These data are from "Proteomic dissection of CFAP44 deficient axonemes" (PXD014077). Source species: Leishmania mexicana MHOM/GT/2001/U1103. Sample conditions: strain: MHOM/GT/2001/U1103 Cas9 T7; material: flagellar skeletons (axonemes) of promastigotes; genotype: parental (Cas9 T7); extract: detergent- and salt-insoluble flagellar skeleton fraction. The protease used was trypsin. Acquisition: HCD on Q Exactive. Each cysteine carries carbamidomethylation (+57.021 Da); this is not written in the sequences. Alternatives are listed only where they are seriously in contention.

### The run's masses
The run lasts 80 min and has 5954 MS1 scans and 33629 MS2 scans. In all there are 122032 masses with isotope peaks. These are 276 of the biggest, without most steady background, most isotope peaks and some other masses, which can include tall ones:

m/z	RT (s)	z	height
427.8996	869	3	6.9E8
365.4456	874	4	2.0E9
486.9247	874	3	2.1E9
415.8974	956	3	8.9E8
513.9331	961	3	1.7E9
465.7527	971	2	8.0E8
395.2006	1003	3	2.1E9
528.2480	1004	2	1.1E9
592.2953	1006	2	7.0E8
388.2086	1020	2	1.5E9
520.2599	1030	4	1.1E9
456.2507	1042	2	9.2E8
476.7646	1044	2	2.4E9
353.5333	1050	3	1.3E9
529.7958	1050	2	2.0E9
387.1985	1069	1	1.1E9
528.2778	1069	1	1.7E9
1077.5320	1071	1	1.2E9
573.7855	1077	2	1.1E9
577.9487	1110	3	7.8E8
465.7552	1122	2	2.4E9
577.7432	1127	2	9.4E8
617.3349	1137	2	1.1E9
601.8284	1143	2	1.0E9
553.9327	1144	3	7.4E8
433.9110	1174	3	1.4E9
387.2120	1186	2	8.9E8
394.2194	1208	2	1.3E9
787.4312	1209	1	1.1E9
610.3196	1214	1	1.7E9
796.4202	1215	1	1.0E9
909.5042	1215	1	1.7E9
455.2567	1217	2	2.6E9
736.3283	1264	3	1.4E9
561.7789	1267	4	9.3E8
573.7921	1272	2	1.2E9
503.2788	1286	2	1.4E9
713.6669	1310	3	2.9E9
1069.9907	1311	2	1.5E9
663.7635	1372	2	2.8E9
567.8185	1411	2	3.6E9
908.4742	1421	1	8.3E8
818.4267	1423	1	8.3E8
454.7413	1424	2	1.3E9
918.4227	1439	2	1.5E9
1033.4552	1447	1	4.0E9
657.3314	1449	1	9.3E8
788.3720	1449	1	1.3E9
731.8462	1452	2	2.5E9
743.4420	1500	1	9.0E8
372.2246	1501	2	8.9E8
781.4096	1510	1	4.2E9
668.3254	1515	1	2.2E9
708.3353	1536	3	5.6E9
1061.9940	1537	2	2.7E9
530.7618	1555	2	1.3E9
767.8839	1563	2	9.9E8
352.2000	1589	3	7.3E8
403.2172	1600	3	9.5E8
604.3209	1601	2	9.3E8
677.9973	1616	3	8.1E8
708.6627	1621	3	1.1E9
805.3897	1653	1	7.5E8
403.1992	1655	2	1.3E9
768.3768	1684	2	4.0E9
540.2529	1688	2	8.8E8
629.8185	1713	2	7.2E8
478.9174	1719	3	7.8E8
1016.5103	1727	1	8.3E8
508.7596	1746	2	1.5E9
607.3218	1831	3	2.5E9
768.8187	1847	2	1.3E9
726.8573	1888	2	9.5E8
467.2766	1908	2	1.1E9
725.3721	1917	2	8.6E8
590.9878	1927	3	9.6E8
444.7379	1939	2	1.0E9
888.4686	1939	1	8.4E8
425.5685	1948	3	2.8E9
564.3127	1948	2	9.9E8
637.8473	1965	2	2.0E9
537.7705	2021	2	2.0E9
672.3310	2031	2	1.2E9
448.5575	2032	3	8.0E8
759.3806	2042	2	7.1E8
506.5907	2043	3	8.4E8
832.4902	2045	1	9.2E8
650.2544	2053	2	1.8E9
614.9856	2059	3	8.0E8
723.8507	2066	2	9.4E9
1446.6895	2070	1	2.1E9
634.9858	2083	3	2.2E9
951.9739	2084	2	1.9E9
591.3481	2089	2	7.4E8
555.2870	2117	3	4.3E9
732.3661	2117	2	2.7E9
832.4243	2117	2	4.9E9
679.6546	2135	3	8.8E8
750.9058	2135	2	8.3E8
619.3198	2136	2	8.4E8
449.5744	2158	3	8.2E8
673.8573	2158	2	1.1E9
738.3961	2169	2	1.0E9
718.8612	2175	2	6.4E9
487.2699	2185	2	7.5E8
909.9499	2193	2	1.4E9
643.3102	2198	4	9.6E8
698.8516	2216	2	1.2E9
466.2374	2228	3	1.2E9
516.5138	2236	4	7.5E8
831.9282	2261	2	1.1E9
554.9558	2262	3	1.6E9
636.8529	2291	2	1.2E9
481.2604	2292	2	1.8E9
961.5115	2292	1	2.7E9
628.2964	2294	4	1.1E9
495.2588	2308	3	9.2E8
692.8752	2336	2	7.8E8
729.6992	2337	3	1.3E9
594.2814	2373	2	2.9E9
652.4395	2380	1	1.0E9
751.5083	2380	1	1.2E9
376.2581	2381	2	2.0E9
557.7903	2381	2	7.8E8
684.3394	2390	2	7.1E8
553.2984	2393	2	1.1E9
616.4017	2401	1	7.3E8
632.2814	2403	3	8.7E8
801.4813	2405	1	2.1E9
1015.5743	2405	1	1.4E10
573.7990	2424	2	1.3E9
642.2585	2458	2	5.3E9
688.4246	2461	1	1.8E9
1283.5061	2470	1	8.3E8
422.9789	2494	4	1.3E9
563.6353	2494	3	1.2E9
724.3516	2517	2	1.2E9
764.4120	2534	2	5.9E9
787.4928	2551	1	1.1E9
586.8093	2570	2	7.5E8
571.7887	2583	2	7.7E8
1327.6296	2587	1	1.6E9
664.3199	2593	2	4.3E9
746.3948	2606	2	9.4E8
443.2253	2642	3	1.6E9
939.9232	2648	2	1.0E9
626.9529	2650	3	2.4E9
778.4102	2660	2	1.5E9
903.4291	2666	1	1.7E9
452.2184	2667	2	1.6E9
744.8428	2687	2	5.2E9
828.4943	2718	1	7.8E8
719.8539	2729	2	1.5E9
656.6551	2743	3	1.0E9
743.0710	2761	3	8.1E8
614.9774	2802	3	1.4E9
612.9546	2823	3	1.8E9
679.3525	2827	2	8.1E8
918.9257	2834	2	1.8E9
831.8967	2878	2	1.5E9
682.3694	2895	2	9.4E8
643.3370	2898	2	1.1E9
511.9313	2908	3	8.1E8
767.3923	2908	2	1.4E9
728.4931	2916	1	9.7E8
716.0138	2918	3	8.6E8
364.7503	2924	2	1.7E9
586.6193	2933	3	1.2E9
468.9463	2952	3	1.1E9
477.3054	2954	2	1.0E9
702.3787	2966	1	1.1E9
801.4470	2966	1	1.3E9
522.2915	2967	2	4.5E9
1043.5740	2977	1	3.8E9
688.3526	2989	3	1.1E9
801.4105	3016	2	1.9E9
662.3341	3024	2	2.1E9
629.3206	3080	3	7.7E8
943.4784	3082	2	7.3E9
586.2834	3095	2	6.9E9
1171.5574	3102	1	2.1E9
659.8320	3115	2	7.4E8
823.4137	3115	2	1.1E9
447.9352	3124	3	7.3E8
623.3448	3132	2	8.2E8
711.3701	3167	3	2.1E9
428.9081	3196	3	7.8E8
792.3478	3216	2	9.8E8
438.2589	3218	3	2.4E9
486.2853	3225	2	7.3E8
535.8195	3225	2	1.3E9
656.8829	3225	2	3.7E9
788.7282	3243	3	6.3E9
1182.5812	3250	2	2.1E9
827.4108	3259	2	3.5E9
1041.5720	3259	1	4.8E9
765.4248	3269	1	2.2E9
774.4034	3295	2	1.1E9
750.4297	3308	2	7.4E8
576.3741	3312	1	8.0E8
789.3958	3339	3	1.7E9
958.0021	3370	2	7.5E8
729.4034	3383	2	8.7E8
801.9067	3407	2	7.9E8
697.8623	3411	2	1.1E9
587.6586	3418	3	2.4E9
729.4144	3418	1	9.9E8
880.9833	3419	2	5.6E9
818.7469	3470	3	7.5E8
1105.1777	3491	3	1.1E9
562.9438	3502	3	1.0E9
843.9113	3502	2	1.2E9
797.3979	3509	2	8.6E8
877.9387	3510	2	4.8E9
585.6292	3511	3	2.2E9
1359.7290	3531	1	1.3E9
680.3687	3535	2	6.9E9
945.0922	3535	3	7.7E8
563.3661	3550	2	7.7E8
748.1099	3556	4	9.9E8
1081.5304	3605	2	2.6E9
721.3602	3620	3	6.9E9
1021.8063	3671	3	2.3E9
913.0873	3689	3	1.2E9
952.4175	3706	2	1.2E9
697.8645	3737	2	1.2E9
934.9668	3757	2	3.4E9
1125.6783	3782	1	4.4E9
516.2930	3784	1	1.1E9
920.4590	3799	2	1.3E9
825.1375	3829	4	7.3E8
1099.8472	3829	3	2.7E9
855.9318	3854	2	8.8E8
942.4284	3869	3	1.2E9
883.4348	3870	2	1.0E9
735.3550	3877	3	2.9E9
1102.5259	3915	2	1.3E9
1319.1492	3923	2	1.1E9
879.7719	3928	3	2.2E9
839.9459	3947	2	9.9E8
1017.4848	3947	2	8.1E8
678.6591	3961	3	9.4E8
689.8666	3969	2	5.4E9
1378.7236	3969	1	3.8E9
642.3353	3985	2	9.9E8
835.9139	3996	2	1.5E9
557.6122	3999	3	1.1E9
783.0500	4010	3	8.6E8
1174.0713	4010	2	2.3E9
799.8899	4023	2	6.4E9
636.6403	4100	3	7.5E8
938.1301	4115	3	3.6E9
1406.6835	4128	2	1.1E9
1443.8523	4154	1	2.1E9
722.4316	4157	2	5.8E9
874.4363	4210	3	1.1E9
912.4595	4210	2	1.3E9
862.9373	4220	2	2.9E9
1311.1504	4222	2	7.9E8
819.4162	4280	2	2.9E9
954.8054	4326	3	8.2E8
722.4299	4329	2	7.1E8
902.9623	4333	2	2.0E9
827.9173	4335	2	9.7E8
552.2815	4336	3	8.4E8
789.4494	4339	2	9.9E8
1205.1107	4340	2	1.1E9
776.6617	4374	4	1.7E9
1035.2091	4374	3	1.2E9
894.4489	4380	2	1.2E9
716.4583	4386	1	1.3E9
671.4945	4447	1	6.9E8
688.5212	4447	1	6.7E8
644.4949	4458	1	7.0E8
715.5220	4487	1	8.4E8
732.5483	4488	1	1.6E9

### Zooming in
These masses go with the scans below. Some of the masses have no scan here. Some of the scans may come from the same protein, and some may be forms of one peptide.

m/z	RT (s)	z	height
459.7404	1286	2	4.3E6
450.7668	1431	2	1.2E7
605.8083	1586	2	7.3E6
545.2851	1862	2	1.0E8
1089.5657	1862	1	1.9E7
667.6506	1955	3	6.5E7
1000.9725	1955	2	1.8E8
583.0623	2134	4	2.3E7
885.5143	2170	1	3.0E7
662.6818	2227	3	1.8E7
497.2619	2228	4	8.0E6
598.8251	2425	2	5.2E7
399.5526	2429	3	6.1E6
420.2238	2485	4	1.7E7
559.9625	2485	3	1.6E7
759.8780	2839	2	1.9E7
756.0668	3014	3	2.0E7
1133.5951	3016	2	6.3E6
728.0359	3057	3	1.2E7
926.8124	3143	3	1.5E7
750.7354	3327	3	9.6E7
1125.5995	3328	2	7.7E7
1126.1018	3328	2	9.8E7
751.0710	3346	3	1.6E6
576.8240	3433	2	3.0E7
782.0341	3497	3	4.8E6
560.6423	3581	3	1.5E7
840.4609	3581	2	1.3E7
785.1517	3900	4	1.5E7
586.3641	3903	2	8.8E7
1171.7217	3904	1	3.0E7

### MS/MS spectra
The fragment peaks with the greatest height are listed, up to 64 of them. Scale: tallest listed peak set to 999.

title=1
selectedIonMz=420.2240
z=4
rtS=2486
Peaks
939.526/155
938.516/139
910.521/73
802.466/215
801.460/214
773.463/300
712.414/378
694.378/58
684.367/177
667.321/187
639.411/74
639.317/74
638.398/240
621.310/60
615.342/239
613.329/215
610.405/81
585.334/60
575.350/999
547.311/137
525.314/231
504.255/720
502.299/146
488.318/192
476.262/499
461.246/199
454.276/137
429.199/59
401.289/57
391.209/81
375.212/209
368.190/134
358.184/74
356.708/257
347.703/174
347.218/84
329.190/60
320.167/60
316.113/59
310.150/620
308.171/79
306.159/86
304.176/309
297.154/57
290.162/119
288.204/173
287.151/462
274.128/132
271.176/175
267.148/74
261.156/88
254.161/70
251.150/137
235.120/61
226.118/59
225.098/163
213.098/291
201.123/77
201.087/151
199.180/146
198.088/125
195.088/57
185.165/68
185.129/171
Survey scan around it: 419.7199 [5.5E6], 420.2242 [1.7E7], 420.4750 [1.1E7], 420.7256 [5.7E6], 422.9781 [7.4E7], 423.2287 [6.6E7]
Fragment matches:
- 288.204: y2 +LR
- 401.289: y3 +L
- 488.318: y4 +S
- 575.350: y5 +S
- 712.414: y6 +H
- 356.708: y6²⁺
- 304.176: b2 +FR
- 375.212: b3 +A
- 504.255: b4 +E
- 667.321: b5 +Y
- 271.176: y2-NH3
- 347.703: y6-H2O²⁺
- 287.151: b2-NH3
- 358.184: b3-NH3
- 347.218: a3
- 476.262: a4
- 308.171: int GLH
Sequence: FRAEYEGLHSSLLR (99%)

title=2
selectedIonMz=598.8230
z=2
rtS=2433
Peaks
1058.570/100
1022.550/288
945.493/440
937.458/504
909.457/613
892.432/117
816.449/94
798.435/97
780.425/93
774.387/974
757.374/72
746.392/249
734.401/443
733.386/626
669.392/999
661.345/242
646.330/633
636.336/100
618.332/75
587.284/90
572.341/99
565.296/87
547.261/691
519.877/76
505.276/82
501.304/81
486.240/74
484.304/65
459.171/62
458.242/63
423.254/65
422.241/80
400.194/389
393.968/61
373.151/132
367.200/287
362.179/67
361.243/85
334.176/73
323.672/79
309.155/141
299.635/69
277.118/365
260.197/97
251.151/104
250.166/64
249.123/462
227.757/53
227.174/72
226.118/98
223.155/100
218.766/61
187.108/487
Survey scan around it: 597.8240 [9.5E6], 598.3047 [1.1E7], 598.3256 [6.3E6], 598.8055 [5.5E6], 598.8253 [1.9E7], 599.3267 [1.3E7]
Fragment matches:
- 260.197: y2 +LK
- 423.254: y3 +Y
- 400.194: b3 +RQD
- 547.261: b4 +F
- 646.330: b5 +V
- 323.672: b5²⁺
- 774.387: b6 +Q
- 937.458: b7 +Y
- 780.425: y6-NH3
- 757.374: b6-NH3
- 618.332: a5
- 746.392: a6
- 909.457: a7
Sequence: RQDFVQYLK (99%)

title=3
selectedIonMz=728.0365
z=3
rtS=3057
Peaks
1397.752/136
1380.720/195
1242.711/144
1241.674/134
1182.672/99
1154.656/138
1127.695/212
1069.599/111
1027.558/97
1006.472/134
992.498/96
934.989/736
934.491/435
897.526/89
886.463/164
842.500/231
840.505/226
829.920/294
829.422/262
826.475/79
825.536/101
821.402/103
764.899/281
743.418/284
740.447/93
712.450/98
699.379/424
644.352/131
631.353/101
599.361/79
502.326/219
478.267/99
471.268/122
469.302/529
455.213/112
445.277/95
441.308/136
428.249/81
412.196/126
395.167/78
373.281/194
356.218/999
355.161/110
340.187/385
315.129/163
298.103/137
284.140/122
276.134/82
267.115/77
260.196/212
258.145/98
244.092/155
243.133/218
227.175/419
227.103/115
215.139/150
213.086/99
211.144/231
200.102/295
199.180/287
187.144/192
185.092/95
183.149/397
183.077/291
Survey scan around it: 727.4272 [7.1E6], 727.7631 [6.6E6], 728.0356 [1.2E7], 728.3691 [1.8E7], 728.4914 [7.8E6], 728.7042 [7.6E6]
Fragment matches:
- 1397.752: y12
- 699.379: y12²⁺
- 764.899: y13²⁺ +M
- 829.422: y14²⁺ +E
- 934.491: y16²⁺ +PI
- 200.102: b2 +AQ
- 315.129: b3 +D
- 897.526: y8-NH3
- 1380.720: y12-NH3
- 183.077: b2-NH3
- 298.103: b3-NH3
- 340.187: int PIE
- 355.161: int PEQ
- 455.213: int DPIE
- 829.920: y14²⁺ M+1
- 934.989: y16²⁺ M+1
Sequence: AQDPIEMPEQEAALQSLRR (90%)

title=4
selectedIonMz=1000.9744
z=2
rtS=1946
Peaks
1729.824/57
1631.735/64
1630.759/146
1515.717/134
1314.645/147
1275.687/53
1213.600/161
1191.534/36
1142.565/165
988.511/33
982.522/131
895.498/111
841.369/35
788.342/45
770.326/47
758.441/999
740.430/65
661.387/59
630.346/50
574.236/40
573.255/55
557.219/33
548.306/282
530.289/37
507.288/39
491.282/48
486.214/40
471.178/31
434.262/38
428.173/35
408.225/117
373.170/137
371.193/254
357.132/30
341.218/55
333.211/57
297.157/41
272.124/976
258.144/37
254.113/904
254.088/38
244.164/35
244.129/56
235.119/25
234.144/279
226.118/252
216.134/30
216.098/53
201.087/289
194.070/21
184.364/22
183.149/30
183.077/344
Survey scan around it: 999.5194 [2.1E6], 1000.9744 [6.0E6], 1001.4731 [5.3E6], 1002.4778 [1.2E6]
Fragment matches:
- 234.144: y2 +SK
- 333.211: y3 +V
- 434.262: y4 +T
- 491.282: y5 +G
- 548.306: y6 +G
- 661.387: y7 +L
- 758.441: y8 +P
- 895.498: y9 +H
- 982.522: y10 +S
- 1142.565: y11 +C
- 1213.600: y12 +A
- 1314.645: y13 +T
- 1515.717: y15 +SN
- 1630.759: y16 +D
- 1729.824: y17 +V
- 201.087: b2 +[+42.0106]-AS
- 272.124: b3 +A
- 371.193: b4 +V
- 486.214: b5 +D
- 573.255: b6 +S
- 788.342: b8 +NT
- 216.134: y2-H2O
- 530.289: y6-H2O
- 740.430: y8-H2O
- 183.077: b2-H2O
- 254.113: b3-H2O
- 770.326: b8-H2O
- 841.369: b9-H2O
- 244.129: a3
- 216.098: int NT
- 235.119: int HP
- 258.144: int SAV
- 373.170: int SAVD
Sequence: [+42.0106]-ASAVDSNTACSHPLGGTVSK (99%)

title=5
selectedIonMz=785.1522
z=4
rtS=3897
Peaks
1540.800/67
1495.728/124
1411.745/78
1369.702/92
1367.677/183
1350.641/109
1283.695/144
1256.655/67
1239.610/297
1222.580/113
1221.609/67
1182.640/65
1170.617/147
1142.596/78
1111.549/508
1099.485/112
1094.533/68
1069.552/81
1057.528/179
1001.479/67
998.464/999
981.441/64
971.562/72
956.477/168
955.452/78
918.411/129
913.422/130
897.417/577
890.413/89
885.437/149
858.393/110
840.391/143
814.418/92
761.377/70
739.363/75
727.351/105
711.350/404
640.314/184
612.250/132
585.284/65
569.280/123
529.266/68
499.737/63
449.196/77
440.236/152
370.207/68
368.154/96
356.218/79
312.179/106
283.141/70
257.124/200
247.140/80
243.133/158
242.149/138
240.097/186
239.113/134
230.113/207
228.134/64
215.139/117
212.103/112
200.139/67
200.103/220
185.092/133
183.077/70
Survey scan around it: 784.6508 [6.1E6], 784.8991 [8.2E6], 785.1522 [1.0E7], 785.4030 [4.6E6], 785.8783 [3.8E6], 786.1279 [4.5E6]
Fragment matches:
- 312.179: y2 +HR
- 440.236: y3 +Q
- 569.280: y4 +E
- 640.314: y5 +A
- 711.350: y6 +A
- 840.391: y7 +E
- 897.417: y8 +G
- 998.464: y9 +T
- 499.737: y9²⁺
- 1111.549: y10 +I
- 1239.610: y11 +Q
- 1367.677: y12 +Q
- 1495.728: y13 +Q
- 230.113: b3 +SAA
- 1069.552: b20²⁺
- 981.441: y9-NH3
- 1094.533: y10-NH3
- 1221.609: y11-H2O
- 1222.580: y11-NH3
- 1350.641: y12-NH3
- 739.363: y13-H2O²⁺
- 212.103: b3-H2O
- 200.103: int AQ
- 200.139: int NI-CO
- 215.139: int IT
- 228.134: int NI
- 242.149: int LQ
- 257.124: int QQ
- 370.207: int LQQ
Sequence: SAAQTAASVREEVNILQQQITGEAAEQHR picked at isotope +2 (85%); or something unlisted (15%)

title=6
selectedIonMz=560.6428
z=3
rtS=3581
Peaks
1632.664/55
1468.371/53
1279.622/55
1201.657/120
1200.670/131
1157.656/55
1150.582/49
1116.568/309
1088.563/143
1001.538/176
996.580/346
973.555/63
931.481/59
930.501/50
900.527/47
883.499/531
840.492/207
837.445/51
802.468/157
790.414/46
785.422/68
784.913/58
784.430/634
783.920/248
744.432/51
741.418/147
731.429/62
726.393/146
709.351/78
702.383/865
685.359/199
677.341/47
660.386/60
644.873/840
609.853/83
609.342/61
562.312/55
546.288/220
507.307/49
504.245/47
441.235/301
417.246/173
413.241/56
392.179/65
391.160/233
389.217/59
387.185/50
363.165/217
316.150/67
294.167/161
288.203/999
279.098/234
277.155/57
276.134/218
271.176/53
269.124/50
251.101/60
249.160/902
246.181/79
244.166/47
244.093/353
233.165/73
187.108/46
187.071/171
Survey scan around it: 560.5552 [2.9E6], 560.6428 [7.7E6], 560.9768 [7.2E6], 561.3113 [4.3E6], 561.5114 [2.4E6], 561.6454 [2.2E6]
Fragment matches:
- 288.203: y2 +LR
- 417.246: y3 +E
- 546.288: y4 +E
- 702.383: y5 +R
- 900.527: y7 +VV
- 507.307: y8²⁺ +I
- 644.873: y11²⁺ +AGF
- 783.920: y13²⁺ +YD
- 277.155: b2 +LY
- 392.179: b3 +D
- 271.176: y2-NH3
- 685.359: y5-NH3
- 784.430: y6-NH3
- 883.499: y7-NH3
- 996.580: y8-NH3
- 1200.670: y10-NH3
- 249.160: a2
- 187.071: int DA
- 244.093: int DAG
- 251.101: int YD-CO
- 276.134: int AGF
- 279.098: int YD
- 389.217: int AGFI
- 391.160: int DAGF
Sequence: LYDAGFIVVREELR (99%)

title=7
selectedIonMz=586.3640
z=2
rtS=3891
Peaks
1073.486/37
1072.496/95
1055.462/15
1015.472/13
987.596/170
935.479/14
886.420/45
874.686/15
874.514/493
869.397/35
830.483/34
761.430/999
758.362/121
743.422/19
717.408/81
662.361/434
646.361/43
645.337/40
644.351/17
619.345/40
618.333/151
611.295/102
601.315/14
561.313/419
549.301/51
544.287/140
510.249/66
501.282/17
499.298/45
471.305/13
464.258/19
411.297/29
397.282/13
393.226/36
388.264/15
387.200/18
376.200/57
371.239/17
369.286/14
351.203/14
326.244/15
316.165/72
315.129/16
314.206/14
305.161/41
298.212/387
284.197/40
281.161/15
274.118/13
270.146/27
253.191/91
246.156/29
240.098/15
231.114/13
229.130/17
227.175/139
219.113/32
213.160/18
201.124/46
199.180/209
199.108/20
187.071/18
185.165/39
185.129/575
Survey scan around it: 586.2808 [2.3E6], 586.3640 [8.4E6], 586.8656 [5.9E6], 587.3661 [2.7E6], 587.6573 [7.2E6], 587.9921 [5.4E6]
Fragment matches:
- 246.156: y2 +AR
- 393.226: y3 +F
- 464.258: y4 +A
- 561.313: y5 +P
- 281.161: y5²⁺
- 662.361: y6 +T
- 761.430: y7 +V
- 874.514: y8 +I
- 987.596: y9 +L
- 185.129: b2 +AL
- 298.212: b3 +L
- 411.297: b4 +I
- 229.130: y2-NH3
- 376.200: y3-NH3
- 544.287: y5-NH3
- 644.351: y6-H2O
- 645.337: y6-NH3
- 743.422: y7-H2O
- 185.165: int IV-CO
- 199.108: int TP
- 199.180: int LL-CO
- 201.124: int VT
- 213.160: int IV
- 219.113: int AF
- 227.175: int LL
- 270.146: int TPA
- 314.206: int IVT
- 316.165: int PAF
- 326.244: int LIV
- 387.200: int PAFA
Sequence: ALLIVTPAFAR (99%)

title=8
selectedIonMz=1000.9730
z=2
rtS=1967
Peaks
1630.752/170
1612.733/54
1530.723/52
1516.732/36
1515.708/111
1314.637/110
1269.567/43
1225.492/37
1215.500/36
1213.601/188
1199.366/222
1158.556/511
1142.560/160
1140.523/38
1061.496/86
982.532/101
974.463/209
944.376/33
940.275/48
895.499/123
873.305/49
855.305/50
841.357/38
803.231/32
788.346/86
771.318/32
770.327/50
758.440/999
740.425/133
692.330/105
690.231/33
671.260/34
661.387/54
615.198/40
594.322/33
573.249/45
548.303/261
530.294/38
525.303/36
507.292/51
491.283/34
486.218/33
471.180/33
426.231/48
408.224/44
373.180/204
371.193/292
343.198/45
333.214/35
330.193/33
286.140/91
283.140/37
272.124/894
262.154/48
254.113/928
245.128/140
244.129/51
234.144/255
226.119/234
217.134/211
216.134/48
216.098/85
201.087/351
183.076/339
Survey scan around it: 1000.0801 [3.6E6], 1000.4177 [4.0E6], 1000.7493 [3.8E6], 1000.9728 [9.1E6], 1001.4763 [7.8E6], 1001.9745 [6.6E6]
The same precursor as scan 4 and at about the same time. Recurring here: that scan's y8, y9, y10, y11, y12, y13, y15 and y16.
Fragment matches:
- 234.144: y2 +SK
- 333.214: y3 +V
- 491.283: y5 +GT
- 548.303: y6 +G
- 661.387: y7 +L
- 758.440: y8 +P
- 895.499: y9 +H
- 982.532: y10 +S
- 1142.560: y11 +C
- 1213.601: y12 +A
- 1314.637: y13 +T
- 1515.708: y15 +SN
- 1630.752: y16 +D
- 201.087: b2 +[+42.0106]-AS
- 272.124: b3 +A
- 371.193: b4 +V
- 486.218: b5 +D
- 573.249: b6 +S
- 788.346: b8 +NT
- 216.134: y2-H2O
- 530.294: y6-H2O
- 740.425: y8-H2O
- 1612.733: y16-H2O
- 183.076: b2-H2O
- 254.113: b3-H2O
- 770.327: b8-H2O
- 771.318: b8-NH3
- 1225.492: b12-H2O
- 244.129: a3
- 343.198: a4
- 216.098: int NT
- 286.140: int AVD
- 426.231: int PLGGT
- 525.303: int PLGGTV
Sequence: [+42.0106]-ASAVDSNTACSHPLGGTVSK (99%)

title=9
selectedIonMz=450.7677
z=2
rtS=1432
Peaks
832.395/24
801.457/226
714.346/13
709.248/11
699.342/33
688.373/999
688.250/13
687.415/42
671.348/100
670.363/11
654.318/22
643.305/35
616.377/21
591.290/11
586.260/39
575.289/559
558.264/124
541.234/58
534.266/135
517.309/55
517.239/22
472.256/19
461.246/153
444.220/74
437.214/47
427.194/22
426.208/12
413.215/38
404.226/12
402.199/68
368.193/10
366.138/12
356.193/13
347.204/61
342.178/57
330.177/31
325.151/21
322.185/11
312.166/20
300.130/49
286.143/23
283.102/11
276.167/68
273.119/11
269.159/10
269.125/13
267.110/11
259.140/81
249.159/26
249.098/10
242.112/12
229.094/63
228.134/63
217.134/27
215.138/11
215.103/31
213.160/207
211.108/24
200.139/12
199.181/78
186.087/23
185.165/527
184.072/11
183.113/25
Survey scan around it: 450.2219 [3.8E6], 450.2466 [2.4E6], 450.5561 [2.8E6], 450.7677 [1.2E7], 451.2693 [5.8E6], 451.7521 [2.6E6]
Fragment matches:
- 276.167: y2 +TR
- 347.204: y3 +A
- 461.246: y4 +N
- 575.289: y5 +N
- 688.373: y6 +L
- 801.457: y7 +L
- 213.160: b2 +VL
- 259.140: y2-NH3
- 330.177: y3-NH3
- 444.220: y4-NH3
- 558.264: y5-NH3
- 670.363: y6-H2O
- 671.348: y6-NH3
- 185.165: a2
- 186.087: int NA
- 200.139: int LN-CO
- 228.134: int LN
- 229.094: int NN
- 300.130: int NNA
- 342.178: int LNN
- 413.215: int LNNA
Sequence: VLLNNATR (99%)

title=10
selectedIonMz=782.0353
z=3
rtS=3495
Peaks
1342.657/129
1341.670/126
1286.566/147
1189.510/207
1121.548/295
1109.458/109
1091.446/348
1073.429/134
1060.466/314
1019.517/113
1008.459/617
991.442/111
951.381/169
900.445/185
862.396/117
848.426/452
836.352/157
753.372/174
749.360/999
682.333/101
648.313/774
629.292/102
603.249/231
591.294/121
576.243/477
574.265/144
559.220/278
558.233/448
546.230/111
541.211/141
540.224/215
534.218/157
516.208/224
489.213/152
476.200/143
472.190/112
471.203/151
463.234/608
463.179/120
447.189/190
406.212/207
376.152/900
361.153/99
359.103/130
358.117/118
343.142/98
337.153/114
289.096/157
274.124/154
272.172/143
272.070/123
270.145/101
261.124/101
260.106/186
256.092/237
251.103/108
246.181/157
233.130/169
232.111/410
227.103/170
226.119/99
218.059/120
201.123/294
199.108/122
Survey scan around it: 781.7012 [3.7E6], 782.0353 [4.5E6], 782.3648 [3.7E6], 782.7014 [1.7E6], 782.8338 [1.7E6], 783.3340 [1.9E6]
Fragment matches: none made
Sequence: no peptide assigned
A peptide near this m/z would explain some peaks: DYPECFAACLYR, 2+, precursor 782.83. Ions: b3 376.152, y5 682.333, y6 753.372, y7 900.445, y8 1060.466, y9 1189.510, y10 1286.566

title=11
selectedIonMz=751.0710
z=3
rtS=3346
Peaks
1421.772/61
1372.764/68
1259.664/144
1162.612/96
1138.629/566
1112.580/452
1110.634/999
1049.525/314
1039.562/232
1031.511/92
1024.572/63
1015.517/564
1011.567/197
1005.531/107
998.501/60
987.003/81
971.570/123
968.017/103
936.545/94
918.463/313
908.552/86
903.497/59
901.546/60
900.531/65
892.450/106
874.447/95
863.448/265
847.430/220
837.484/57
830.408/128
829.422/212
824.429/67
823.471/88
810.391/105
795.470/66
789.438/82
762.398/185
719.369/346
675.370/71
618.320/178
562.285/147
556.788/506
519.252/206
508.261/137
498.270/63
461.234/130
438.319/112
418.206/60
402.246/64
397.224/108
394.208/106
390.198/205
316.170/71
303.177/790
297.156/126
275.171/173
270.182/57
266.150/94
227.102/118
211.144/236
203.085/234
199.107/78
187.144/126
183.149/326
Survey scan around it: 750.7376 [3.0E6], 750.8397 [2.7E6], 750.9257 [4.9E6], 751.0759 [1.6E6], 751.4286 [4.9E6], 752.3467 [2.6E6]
Fragment matches:
- 303.177: y3 +GAR
- 418.206: y4 +D
- 519.252: y5 +T
- 618.320: y6 +V
- 719.369: y7 +T
- 847.430: y8 +Q
- 918.463: y9 +A
- 1015.517: y10 +P
- 508.261: y10²⁺
- 556.788: y11²⁺ +P
- 1421.772: y14 +PLV
- 789.438: y15²⁺ +R
- 903.497: y17²⁺ +LD
- 968.017: y18²⁺ +E
- 203.085: b2 +MA
- 316.170: b3 +I
- 829.422: b7
- 1039.562: b9 +PL
- 1138.629: b10 +V
- 830.408: y8-NH3
- 1011.567: a9
- 1110.634: a10
- 183.149: int PL-CO
- 211.144: int PL
- 266.150: int PPA
- 297.156: int PAQ
- 394.208: int PPAQ
Sequence: MAIELDRPLVPPAQTVTDGAR picked at isotope +1 (99%)

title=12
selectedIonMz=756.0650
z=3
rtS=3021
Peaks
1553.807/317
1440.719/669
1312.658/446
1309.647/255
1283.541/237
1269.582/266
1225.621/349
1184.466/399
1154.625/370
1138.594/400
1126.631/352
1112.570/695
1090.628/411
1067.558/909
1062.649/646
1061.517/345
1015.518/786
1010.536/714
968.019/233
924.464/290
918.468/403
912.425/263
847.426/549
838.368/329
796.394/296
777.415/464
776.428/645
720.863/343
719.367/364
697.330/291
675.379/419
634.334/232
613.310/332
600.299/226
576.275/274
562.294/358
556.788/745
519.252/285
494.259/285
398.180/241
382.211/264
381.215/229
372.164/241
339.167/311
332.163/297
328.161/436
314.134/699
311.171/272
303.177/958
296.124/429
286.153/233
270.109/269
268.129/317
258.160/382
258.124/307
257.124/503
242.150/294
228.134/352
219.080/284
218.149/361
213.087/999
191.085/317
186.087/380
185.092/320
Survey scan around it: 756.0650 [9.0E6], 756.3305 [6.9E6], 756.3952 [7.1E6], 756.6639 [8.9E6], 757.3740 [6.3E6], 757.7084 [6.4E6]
Fragment matches:
- 303.177: y3 +GAR
- 519.252: y5 +TD
- 719.367: y7 +TV
- 847.426: y8 +Q
- 918.468: y9 +A
- 1015.518: y10 +P
- 1112.570: y11 +P
- 556.788: y11²⁺
- 968.019: y18²⁺
- 219.080: b2 +M[+15.9949]A
- 332.163: b3 +I
- 1154.625: b10
- 286.153: y3-NH3
- 924.464: b8-H2O
- 1090.628: b10-CH4SO
- 191.085: a2
- 1126.631: a10
Sequence: M[+15.9949]AIELDRPLVPPAQTVTDGAR (90%)

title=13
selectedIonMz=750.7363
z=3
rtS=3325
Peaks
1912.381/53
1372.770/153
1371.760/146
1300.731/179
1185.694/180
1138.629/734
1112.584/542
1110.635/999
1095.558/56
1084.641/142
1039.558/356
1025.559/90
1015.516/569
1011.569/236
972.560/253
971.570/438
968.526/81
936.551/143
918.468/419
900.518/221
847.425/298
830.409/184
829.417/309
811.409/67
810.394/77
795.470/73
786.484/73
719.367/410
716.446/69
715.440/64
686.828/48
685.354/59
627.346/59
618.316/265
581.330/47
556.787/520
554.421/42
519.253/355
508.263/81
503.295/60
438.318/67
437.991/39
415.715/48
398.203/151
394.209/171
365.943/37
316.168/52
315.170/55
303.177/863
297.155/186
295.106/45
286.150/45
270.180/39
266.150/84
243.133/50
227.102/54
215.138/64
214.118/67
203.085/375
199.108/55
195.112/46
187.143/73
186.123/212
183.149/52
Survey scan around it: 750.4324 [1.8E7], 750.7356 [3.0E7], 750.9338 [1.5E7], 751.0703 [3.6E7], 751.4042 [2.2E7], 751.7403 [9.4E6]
Relative to scan 12, this peptide measures about 15.99 Da lighter. Recurring here: scan 12's y3, y5, y7, y8, y9, y10, y11 and y11²⁺. Shifted by that mass: that scan's b3 to 316.168, b10 to 1138.629.
Fragment matches:
- 303.177: y3 +GAR
- 519.253: y5 +TD
- 618.316: y6 +V
- 719.367: y7 +T
- 847.425: y8 +Q
- 918.468: y9 +A
- 1015.516: y10 +P
- 508.263: y10²⁺
- 1112.584: y11 +P
- 556.787: y11²⁺
- 203.085: b2 +MA
- 316.168: b3 +I
- 829.417: b7
- 1039.558: b9 +PL
- 1138.629: b10 +V
- 286.150: y3-NH3
- 830.409: y8-NH3
- 1095.558: y11-NH3
- 811.409: b7-H2O
- 1011.569: a9
- 1110.635: a10
- 195.112: int PP
- 215.138: int IE-CO
- 243.133: int IE
- 266.150: int PPA
- 297.155: int PAQ
- 394.209: int PPAQ
- 398.203: int PAQT
Sequence: MAIELDRPLVPPAQTVTDGAR (99%)
Probably co-isolated: KADTLANALVQLSR, 2+, precursor 750.43. Ions: y4 503.295, y6 715.440, y7 786.484, y10 1084.641, y11 1185.694, y13 1371.760

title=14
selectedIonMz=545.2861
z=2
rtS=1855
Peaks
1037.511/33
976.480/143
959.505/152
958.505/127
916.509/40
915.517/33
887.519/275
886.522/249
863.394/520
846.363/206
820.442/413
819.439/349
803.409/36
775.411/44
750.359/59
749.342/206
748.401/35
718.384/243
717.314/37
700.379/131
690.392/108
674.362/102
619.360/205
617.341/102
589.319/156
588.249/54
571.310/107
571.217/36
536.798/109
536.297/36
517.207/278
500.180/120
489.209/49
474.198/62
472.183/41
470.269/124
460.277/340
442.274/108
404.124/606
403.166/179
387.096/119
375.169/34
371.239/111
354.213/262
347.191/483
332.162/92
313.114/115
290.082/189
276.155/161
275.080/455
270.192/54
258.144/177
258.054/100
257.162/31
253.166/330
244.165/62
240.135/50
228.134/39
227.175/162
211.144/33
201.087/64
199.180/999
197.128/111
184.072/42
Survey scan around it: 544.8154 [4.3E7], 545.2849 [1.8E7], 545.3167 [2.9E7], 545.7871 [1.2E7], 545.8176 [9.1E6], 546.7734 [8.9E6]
Fragment matches:
- 276.155: y2 +EK
- 347.191: y3 +A
- 460.277: y4 +I
- 589.319: y5 +E
- 749.342: y6 +C
- 863.394: y7 +N
- 976.480: y8 +L
- 227.175: b2 +LL
- 258.144: y2-H2O
- 571.310: y5-H2O
- 846.363: y7-NH3
- 199.180: a2
- 403.166: int CEI
- 404.124: int NCE
- 517.207: int LNCE
Sequence: LLNCEIAEK (99%)

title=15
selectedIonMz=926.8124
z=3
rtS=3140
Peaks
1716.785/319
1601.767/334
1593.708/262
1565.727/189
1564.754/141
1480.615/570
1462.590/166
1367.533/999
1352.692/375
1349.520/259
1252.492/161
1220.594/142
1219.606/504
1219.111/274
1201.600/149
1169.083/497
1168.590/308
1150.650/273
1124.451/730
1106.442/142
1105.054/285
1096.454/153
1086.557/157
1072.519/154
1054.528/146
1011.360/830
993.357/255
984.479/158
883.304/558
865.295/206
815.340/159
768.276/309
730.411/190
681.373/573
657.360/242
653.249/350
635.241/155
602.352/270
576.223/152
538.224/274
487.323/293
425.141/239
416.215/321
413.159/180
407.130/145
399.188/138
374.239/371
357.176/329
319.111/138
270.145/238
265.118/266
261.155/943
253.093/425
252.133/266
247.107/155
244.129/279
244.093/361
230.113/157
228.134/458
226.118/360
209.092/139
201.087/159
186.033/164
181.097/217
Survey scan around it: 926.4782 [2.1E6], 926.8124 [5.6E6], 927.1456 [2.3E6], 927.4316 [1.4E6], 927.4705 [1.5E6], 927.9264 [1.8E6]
Fragment matches:
- 681.373: y5
- 1168.590: y10
- 1352.692: y12 +SP
- 1564.754: y14 +PD
- 1219.111: y23²⁺
- 228.134: b3 +AGV
- 1219.606: y23²⁺ M+1
Sequence: AGVLTGATSTTPRPDSPSVTAEPFVYR picked at isotope +1 (60%); or something unlisted (40%)

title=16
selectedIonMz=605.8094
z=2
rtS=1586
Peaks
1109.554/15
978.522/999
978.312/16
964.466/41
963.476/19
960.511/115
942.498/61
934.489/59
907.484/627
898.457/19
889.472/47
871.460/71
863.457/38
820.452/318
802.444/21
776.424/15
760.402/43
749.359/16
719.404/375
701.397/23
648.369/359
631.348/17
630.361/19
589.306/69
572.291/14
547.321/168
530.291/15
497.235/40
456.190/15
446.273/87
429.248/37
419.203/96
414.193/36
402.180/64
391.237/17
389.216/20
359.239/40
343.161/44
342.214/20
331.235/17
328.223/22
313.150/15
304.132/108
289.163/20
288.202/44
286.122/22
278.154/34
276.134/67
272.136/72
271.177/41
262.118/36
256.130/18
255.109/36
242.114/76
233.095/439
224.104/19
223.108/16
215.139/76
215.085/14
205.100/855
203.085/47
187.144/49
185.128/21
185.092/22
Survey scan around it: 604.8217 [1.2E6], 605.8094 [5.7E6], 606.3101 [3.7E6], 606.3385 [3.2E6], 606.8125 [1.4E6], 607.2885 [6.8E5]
Fragment matches:
- 288.202: y2 +LR
- 359.239: y3 +A
- 446.273: y4 +S
- 547.321: y5 +T
- 648.369: y6 +T
- 719.404: y7 +A
- 820.452: y8 +T
- 907.484: y9 +S
- 978.522: y10 +A
- 1109.554: y11 +M
- 233.095: b2 +TM
- 304.132: b3 +A
- 271.177: y2-NH3
- 342.214: y3-NH3
- 429.248: y4-NH3
- 530.291: y5-NH3
- 630.361: y6-H2O
- 701.397: y7-H2O
- 802.444: y8-H2O
- 889.472: y9-H2O
- 960.511: y10-H2O
- 215.085: b2-H2O
- 286.122: b3-H2O
- 205.100: a2
- 185.128: int AL
- 203.085: int MA
Sequence: TMASTATTSALR (99%)

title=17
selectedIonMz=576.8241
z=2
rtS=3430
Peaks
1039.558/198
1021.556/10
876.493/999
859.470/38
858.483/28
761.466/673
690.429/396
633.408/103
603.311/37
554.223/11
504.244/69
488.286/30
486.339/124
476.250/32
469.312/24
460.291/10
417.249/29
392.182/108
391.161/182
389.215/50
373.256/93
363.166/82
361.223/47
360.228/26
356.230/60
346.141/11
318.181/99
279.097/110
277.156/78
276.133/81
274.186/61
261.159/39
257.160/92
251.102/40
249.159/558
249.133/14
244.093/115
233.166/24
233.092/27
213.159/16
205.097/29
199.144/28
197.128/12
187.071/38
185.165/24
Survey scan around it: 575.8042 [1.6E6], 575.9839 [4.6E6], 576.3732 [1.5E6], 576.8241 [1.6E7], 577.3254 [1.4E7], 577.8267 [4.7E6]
Against scan 6, the neutral mass is about 527.27 Da lighter. Shared peaks include scan 6's b2 and b3. Moved by the same mass: scan 6's y7 to 373.256 (y3 here).
Fragment matches:
- 274.186: y2 +VR
- 373.256: y3 +V
- 486.339: y4 +I
- 633.408: y5 +F
- 690.429: y6 +G
- 761.466: y7 +A
- 876.493: y8 +D
- 1039.558: y9 +Y
- 277.156: b2 +LY
- 392.182: b3 +D
- 257.160: y2-NH3
- 356.230: y3-NH3
- 469.312: y4-NH3
- 858.483: y8-H2O
- 859.470: y8-NH3
- 1021.556: y9-H2O
- 249.159: a2
- 185.165: int IV-CO
- 187.071: int DA
- 199.144: int VV
- 205.097: int GF
- 213.159: int IV
- 233.166: int FI-CO
- 244.093: int DAG
- 251.102: int YD-CO
- 261.159: int FI
- 276.133: int AGF
- 279.097: int YD
- 318.181: int GFI
- 360.228: int FIV
- 389.215: int AGFI
- 391.161: int DAGF
- 417.249: int GFIV
Sequence: LYDAGFIVVR (99%)

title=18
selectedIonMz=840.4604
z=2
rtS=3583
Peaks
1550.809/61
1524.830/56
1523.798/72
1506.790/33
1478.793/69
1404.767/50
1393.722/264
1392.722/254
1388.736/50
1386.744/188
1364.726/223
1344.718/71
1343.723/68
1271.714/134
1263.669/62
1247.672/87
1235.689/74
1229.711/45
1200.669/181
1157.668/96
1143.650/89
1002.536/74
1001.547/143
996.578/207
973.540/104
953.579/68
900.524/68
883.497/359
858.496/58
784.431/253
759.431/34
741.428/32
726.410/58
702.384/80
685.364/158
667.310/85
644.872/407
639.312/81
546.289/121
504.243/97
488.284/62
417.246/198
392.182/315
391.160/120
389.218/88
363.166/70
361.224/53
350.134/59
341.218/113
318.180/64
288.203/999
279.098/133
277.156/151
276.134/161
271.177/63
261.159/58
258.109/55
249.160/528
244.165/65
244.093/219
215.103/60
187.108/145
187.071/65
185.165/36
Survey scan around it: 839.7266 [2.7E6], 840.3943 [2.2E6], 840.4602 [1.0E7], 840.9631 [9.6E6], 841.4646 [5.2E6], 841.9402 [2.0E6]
Same neutral mass as scan 6, in a different charge state and at about the same time. Shared peaks include that scan's b2, b3, y2, y3, y4, y5, y7 and y11²⁺.
Fragment matches:
- 288.203: y2 +LR
- 417.246: y3 +E
- 546.289: y4 +E
- 702.384: y5 +R
- 900.524: y7 +VV
- 644.872: y11²⁺
- 277.156: b2 +LY
- 392.182: b3 +D
- 667.310: b6 +AGF
- 1263.669: b11
- 1392.722: b12 +E
- 271.177: y2-NH3
- 685.364: y5-NH3
- 784.431: y6-NH3
- 883.497: y7-NH3
- 996.578: y8-NH3
- 1143.650: y9-NH3
- 1200.669: y10-NH3
- 1271.714: y11-NH3
- 1386.744: y12-NH3
- 249.160: a2
- 639.312: a6
- 1364.726: a12
- 187.071: int DA
- 244.093: int DAG
- 261.159: int FI
- 276.134: int AGF
- 279.098: int YD
- 318.180: int GFI
- 350.134: int YDA
- 389.218: int AGFI
- 391.160: int DAGF
- 1393.722: b12 M+1
Sequence: LYDAGFIVVREELR (99%)

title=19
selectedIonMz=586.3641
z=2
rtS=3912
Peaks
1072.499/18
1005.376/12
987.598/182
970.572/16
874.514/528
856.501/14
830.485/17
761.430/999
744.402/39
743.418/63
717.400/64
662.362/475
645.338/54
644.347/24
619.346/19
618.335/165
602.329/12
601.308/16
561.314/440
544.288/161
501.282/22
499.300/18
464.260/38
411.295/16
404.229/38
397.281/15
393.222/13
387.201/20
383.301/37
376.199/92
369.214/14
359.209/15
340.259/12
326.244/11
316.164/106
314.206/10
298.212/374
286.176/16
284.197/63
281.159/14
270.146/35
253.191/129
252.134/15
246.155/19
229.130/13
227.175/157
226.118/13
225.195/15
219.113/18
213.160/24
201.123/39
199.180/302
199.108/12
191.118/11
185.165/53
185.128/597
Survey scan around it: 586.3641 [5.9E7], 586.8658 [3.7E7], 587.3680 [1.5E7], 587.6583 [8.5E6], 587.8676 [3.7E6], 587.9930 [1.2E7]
Same precursor as scan 7 and at about the same time. Shared peaks include scan 7's y3, y4, y5, y5²⁺, y6, y7, y8 and y9.
Fragment matches:
- 246.155: y2 +AR
- 393.222: y3 +F
- 464.260: y4 +A
- 561.314: y5 +P
- 281.159: y5²⁺
- 662.362: y6 +T
- 761.430: y7 +V
- 874.514: y8 +I
- 987.598: y9 +L
- 185.128: b2 +AL
- 298.212: b3 +L
- 411.295: b4 +I
- 229.130: y2-NH3
- 376.199: y3-NH3
- 544.288: y5-NH3
- 644.347: y6-H2O
- 645.338: y6-NH3
- 743.418: y7-H2O
- 744.402: y7-NH3
- 856.501: y8-H2O
- 970.572: y9-NH3
- 383.301: a4
- 185.165: int IV-CO
- 191.118: int AF-CO
- 199.108: int TP
- 199.180: int LL-CO
- 201.123: int VT
- 213.160: int IV
- 219.113: int AF
- 227.175: int LL
- 252.134: int TPA-H2O
- 270.146: int TPA
- 314.206: int IVT
- 316.164: int PAF
- 326.244: int LIV
- 340.259: int LLI
- 369.214: int VTPA
- 387.201: int PAFA
Sequence: ALLIVTPAFAR (99%)

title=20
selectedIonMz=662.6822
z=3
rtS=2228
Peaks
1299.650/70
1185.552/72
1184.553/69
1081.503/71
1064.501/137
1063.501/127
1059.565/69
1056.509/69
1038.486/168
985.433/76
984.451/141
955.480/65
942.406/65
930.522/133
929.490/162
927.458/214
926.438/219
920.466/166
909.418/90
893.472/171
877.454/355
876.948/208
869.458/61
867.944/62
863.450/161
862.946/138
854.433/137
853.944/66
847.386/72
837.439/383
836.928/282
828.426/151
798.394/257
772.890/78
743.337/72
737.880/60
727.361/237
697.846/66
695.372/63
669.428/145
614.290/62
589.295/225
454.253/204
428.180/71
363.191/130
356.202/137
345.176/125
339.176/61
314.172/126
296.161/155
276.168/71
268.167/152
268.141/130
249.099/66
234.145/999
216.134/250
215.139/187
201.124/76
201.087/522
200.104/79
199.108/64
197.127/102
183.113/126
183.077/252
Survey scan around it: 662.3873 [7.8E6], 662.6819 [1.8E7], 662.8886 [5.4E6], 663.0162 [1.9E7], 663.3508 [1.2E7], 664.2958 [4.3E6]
Fragment matches:
- 234.145: y2 +SK
- 363.191: y3 +E
- 930.522: y8
- 1059.565: y9 +E
- 836.928: y14²⁺
- 893.472: y15²⁺ +I
- 201.087: b2 +EA
- 314.172: b3 +I
- 927.458: b8
- 1056.509: b9 +E
- 876.948: b15²⁺
- 920.466: b16²⁺ +S
- 216.134: y2-H2O
- 345.176: y3-H2O
- 1299.650: y11-H2O
- 828.426: y14-NH3²⁺
- 183.077: b2-H2O
- 296.161: b3-H2O
- 1038.486: b9-H2O
- 697.846: b12-NH3²⁺
- 867.944: b15-H2O²⁺
- 200.104: int AQ
- 356.202: int AQR
- 877.454: b15²⁺ M+1
Sequence: EAIAQREEEAQRVLESK (90%)

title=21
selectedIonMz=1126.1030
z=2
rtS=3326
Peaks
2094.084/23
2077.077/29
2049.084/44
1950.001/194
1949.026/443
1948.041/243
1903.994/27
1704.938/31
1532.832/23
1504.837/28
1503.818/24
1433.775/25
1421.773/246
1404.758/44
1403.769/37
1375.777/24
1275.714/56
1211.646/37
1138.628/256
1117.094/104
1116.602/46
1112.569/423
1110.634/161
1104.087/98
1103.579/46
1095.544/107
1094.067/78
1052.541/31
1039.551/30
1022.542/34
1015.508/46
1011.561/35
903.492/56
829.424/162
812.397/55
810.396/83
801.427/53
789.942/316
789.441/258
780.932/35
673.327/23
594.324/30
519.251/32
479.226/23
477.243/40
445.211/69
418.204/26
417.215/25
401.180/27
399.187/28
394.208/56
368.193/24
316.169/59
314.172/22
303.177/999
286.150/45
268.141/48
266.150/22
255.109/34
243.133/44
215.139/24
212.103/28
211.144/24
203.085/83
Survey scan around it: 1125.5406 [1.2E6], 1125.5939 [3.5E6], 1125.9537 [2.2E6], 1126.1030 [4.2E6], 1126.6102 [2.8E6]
Fragment matches:
- 303.177: y3 +GAR
- 418.204: y4 +D
- 519.251: y5 +T
- 1015.508: y10
- 1112.569: y11 +P
- 1211.646: y12 +V
- 1421.773: y14 +PL
- 789.441: y15²⁺ +R
- 903.492: y17²⁺ +LD
- 203.085: b2 +MA
- 316.169: b3 +I
- 445.211: b4 +E
- 673.327: b6 +LD
- 829.424: b7 +R
- 1039.551: b9 +PL
- 1138.628: b10 +V
- 1403.769: b13 +PPA
- 286.150: y3-NH3
- 401.180: y4-NH3
- 1095.544: y11-NH3
- 1404.758: y14-NH3
- 780.932: y15-NH3²⁺
- 812.397: b7-NH3
- 1022.542: b9-NH3
- 417.215: a4
- 801.427: a7
- 1011.561: a9
- 1110.634: a10
- 1375.777: a13
- 1116.602: p-H2O²⁺
- 1117.094: p-NH3²⁺
- 211.144: int PL
- 215.139: int IE-CO
- 243.133: int IE
- 266.150: int PPA
- 314.172: int AIE
- 394.208: int PPAQ
- 594.324: int PPAQTV
- 789.942: y15²⁺ M+1
Sequence: MAIELDRPLVPPAQTVTDGAR picked at isotope +1 (99%)

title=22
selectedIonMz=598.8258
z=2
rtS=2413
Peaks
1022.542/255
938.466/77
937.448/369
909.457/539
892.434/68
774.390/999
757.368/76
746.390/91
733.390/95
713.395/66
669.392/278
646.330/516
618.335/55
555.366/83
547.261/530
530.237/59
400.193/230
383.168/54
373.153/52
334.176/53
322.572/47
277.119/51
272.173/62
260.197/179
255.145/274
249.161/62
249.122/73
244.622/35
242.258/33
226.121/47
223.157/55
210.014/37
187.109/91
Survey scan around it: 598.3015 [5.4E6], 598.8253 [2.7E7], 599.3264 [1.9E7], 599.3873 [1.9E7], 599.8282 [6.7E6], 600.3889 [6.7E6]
Same precursor as scan 2 and at about the same time. Shared peaks include that scan's b3, b4, b5, b6, b7 and y2.
Fragment matches:
- 260.197: y2 +LK
- 400.193: b3 +RQD
- 547.261: b4 +F
- 646.330: b5 +V
- 774.390: b6 +Q
- 937.448: b7 +Y
- 383.168: b3-NH3
- 530.237: b4-NH3
- 757.368: b6-NH3
- 618.335: a5
- 746.390: a6
- 909.457: a7
Sequence: RQDFVQYLK (99%)

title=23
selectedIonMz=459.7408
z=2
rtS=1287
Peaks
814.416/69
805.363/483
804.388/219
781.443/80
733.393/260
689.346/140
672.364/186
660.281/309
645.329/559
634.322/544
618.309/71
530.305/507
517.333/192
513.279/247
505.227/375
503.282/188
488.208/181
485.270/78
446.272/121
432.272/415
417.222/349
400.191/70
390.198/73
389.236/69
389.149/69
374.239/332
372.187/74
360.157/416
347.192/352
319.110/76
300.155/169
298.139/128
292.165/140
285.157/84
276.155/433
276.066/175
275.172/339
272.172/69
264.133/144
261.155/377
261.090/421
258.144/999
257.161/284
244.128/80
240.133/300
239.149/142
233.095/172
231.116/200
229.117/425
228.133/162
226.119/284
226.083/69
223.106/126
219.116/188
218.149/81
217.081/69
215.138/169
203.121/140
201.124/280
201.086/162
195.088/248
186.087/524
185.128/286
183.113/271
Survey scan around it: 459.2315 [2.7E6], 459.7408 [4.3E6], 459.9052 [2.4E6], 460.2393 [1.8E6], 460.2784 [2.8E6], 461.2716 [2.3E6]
Fragment matches:
- 275.172: y2 +QK
- 374.239: y3 +V
- 503.282: y4 +E
- 634.322: y5 +M
- 733.393: y6 +V
- 186.087: b2 +NA
- 285.157: b3 +V
- 258.144: y2-NH3
- 485.270: y4-H2O
- 257.161: a3
- 360.157: int VME
Sequence: NAVMEVQK (99%)

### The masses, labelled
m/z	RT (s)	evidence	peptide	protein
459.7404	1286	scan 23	NAVMEVQK	Cilia- and flagella-associated protein 58 central coiled coil domain-containing protein (E9AJN2)
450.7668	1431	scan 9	VLLNNATR	Cilia- and flagella-associated protein 58 central coiled coil domain-containing protein (E9AJN2)
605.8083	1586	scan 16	TMASTATTSALR	Cilia- and flagella-associated protein 58 central coiled coil domain-containing protein (E9AJN2)
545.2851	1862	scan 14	LLNCEIAEK	Uncharacterized protein (E9APC9)
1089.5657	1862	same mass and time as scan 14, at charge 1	LLNCEIAEK	Uncharacterized protein (E9APC9)
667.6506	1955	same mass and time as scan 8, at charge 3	[+42.0106]-ASAVDSNTACSHPLGGTVSK	Uncharacterized protein (E9APC9)
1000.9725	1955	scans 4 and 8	[+42.0106]-ASAVDSNTACSHPLGGTVSK	Uncharacterized protein (E9APC9)
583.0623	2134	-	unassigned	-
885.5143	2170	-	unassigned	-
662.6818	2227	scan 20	EAIAQREEEAQRVLESK	Cilia- and flagella-associated protein 58 central coiled coil domain-containing protein (E9AJN2)
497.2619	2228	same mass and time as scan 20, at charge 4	EAIAQREEEAQRVLESK	Cilia- and flagella-associated protein 58 central coiled coil domain-containing protein (E9AJN2)
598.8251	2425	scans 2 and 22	RQDFVQYLK	Uncharacterized protein (E9APC9)
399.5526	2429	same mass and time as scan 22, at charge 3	RQDFVQYLK	Uncharacterized protein (E9APC9)
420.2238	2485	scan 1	FRAEYEGLHSSLLR	Cilia- and flagella-associated protein 58 central coiled coil domain-containing protein (E9AJN2)
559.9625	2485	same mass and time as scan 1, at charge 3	FRAEYEGLHSSLLR	Cilia- and flagella-associated protein 58 central coiled coil domain-containing protein (E9AJN2)
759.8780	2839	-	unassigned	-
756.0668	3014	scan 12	M[+15.9949]AIELDRPLVPPAQTVTDGAR	Uncharacterized protein (E9APC9)
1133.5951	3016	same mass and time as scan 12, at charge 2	M[+15.9949]AIELDRPLVPPAQTVTDGAR	Uncharacterized protein (E9APC9)
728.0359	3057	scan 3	AQDPIEMPEQEAALQSLRR	Cilia- and flagella-associated protein 58 central coiled coil domain-containing protein (E9AJN2)
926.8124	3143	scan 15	AGVLTGATSTTPRPDSPSVTAEPFVYR picked at isotope +1 (uncertain)	Cilia- and flagella-associated protein 58 central coiled coil domain-containing protein (E9AJN2), if the peptide is right
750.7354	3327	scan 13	MAIELDRPLVPPAQTVTDGAR	Uncharacterized protein (E9APC9)
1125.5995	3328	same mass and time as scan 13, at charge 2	MAIELDRPLVPPAQTVTDGAR	Uncharacterized protein (E9APC9)
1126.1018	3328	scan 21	MAIELDRPLVPPAQTVTDGAR picked at isotope +1	Uncharacterized protein (E9APC9)
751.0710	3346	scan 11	MAIELDRPLVPPAQTVTDGAR picked at isotope +1	Uncharacterized protein (E9APC9)
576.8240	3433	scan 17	LYDAGFIVVR	Uncharacterized protein (E9APC9)
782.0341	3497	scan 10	unassigned	-
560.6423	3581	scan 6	LYDAGFIVVREELR	Uncharacterized protein (E9APC9)
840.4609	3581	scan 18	LYDAGFIVVREELR	Uncharacterized protein (E9APC9)
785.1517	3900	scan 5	SAAQTAASVREEVNILQQQITGEAAEQHR picked at isotope +2	Cilia- and flagella-associated protein 58 central coiled coil domain-containing protein (E9AJN2)
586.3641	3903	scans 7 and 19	ALLIVTPAFAR	Uncharacterized protein (E9APC9)
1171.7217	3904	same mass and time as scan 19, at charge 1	ALLIVTPAFAR	Uncharacterized protein (E9APC9)

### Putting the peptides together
- Scans 1, 3, 5, 9, 16, 20 and 23: 7 peptides of Cilia- and flagella-associated protein 58 central coiled coil domain-containing protein (LMXM_02_0700, E9AJN2). These scans cover residues 85-98, 180-198, 247-263, 382-389, 419-447, 726-733 and 918-929 of its 937 residues. Scan 15 may belong here too.
- Scans 2, 4, 6, 7, 8, 11, 12, 13, 14, 17, 18, 19, 21 and 22: 7 peptides of Uncharacterized protein (LMXM_13_1050, E9APC9). These scans cover residues 2-41 and 44-87 of its 234 residues.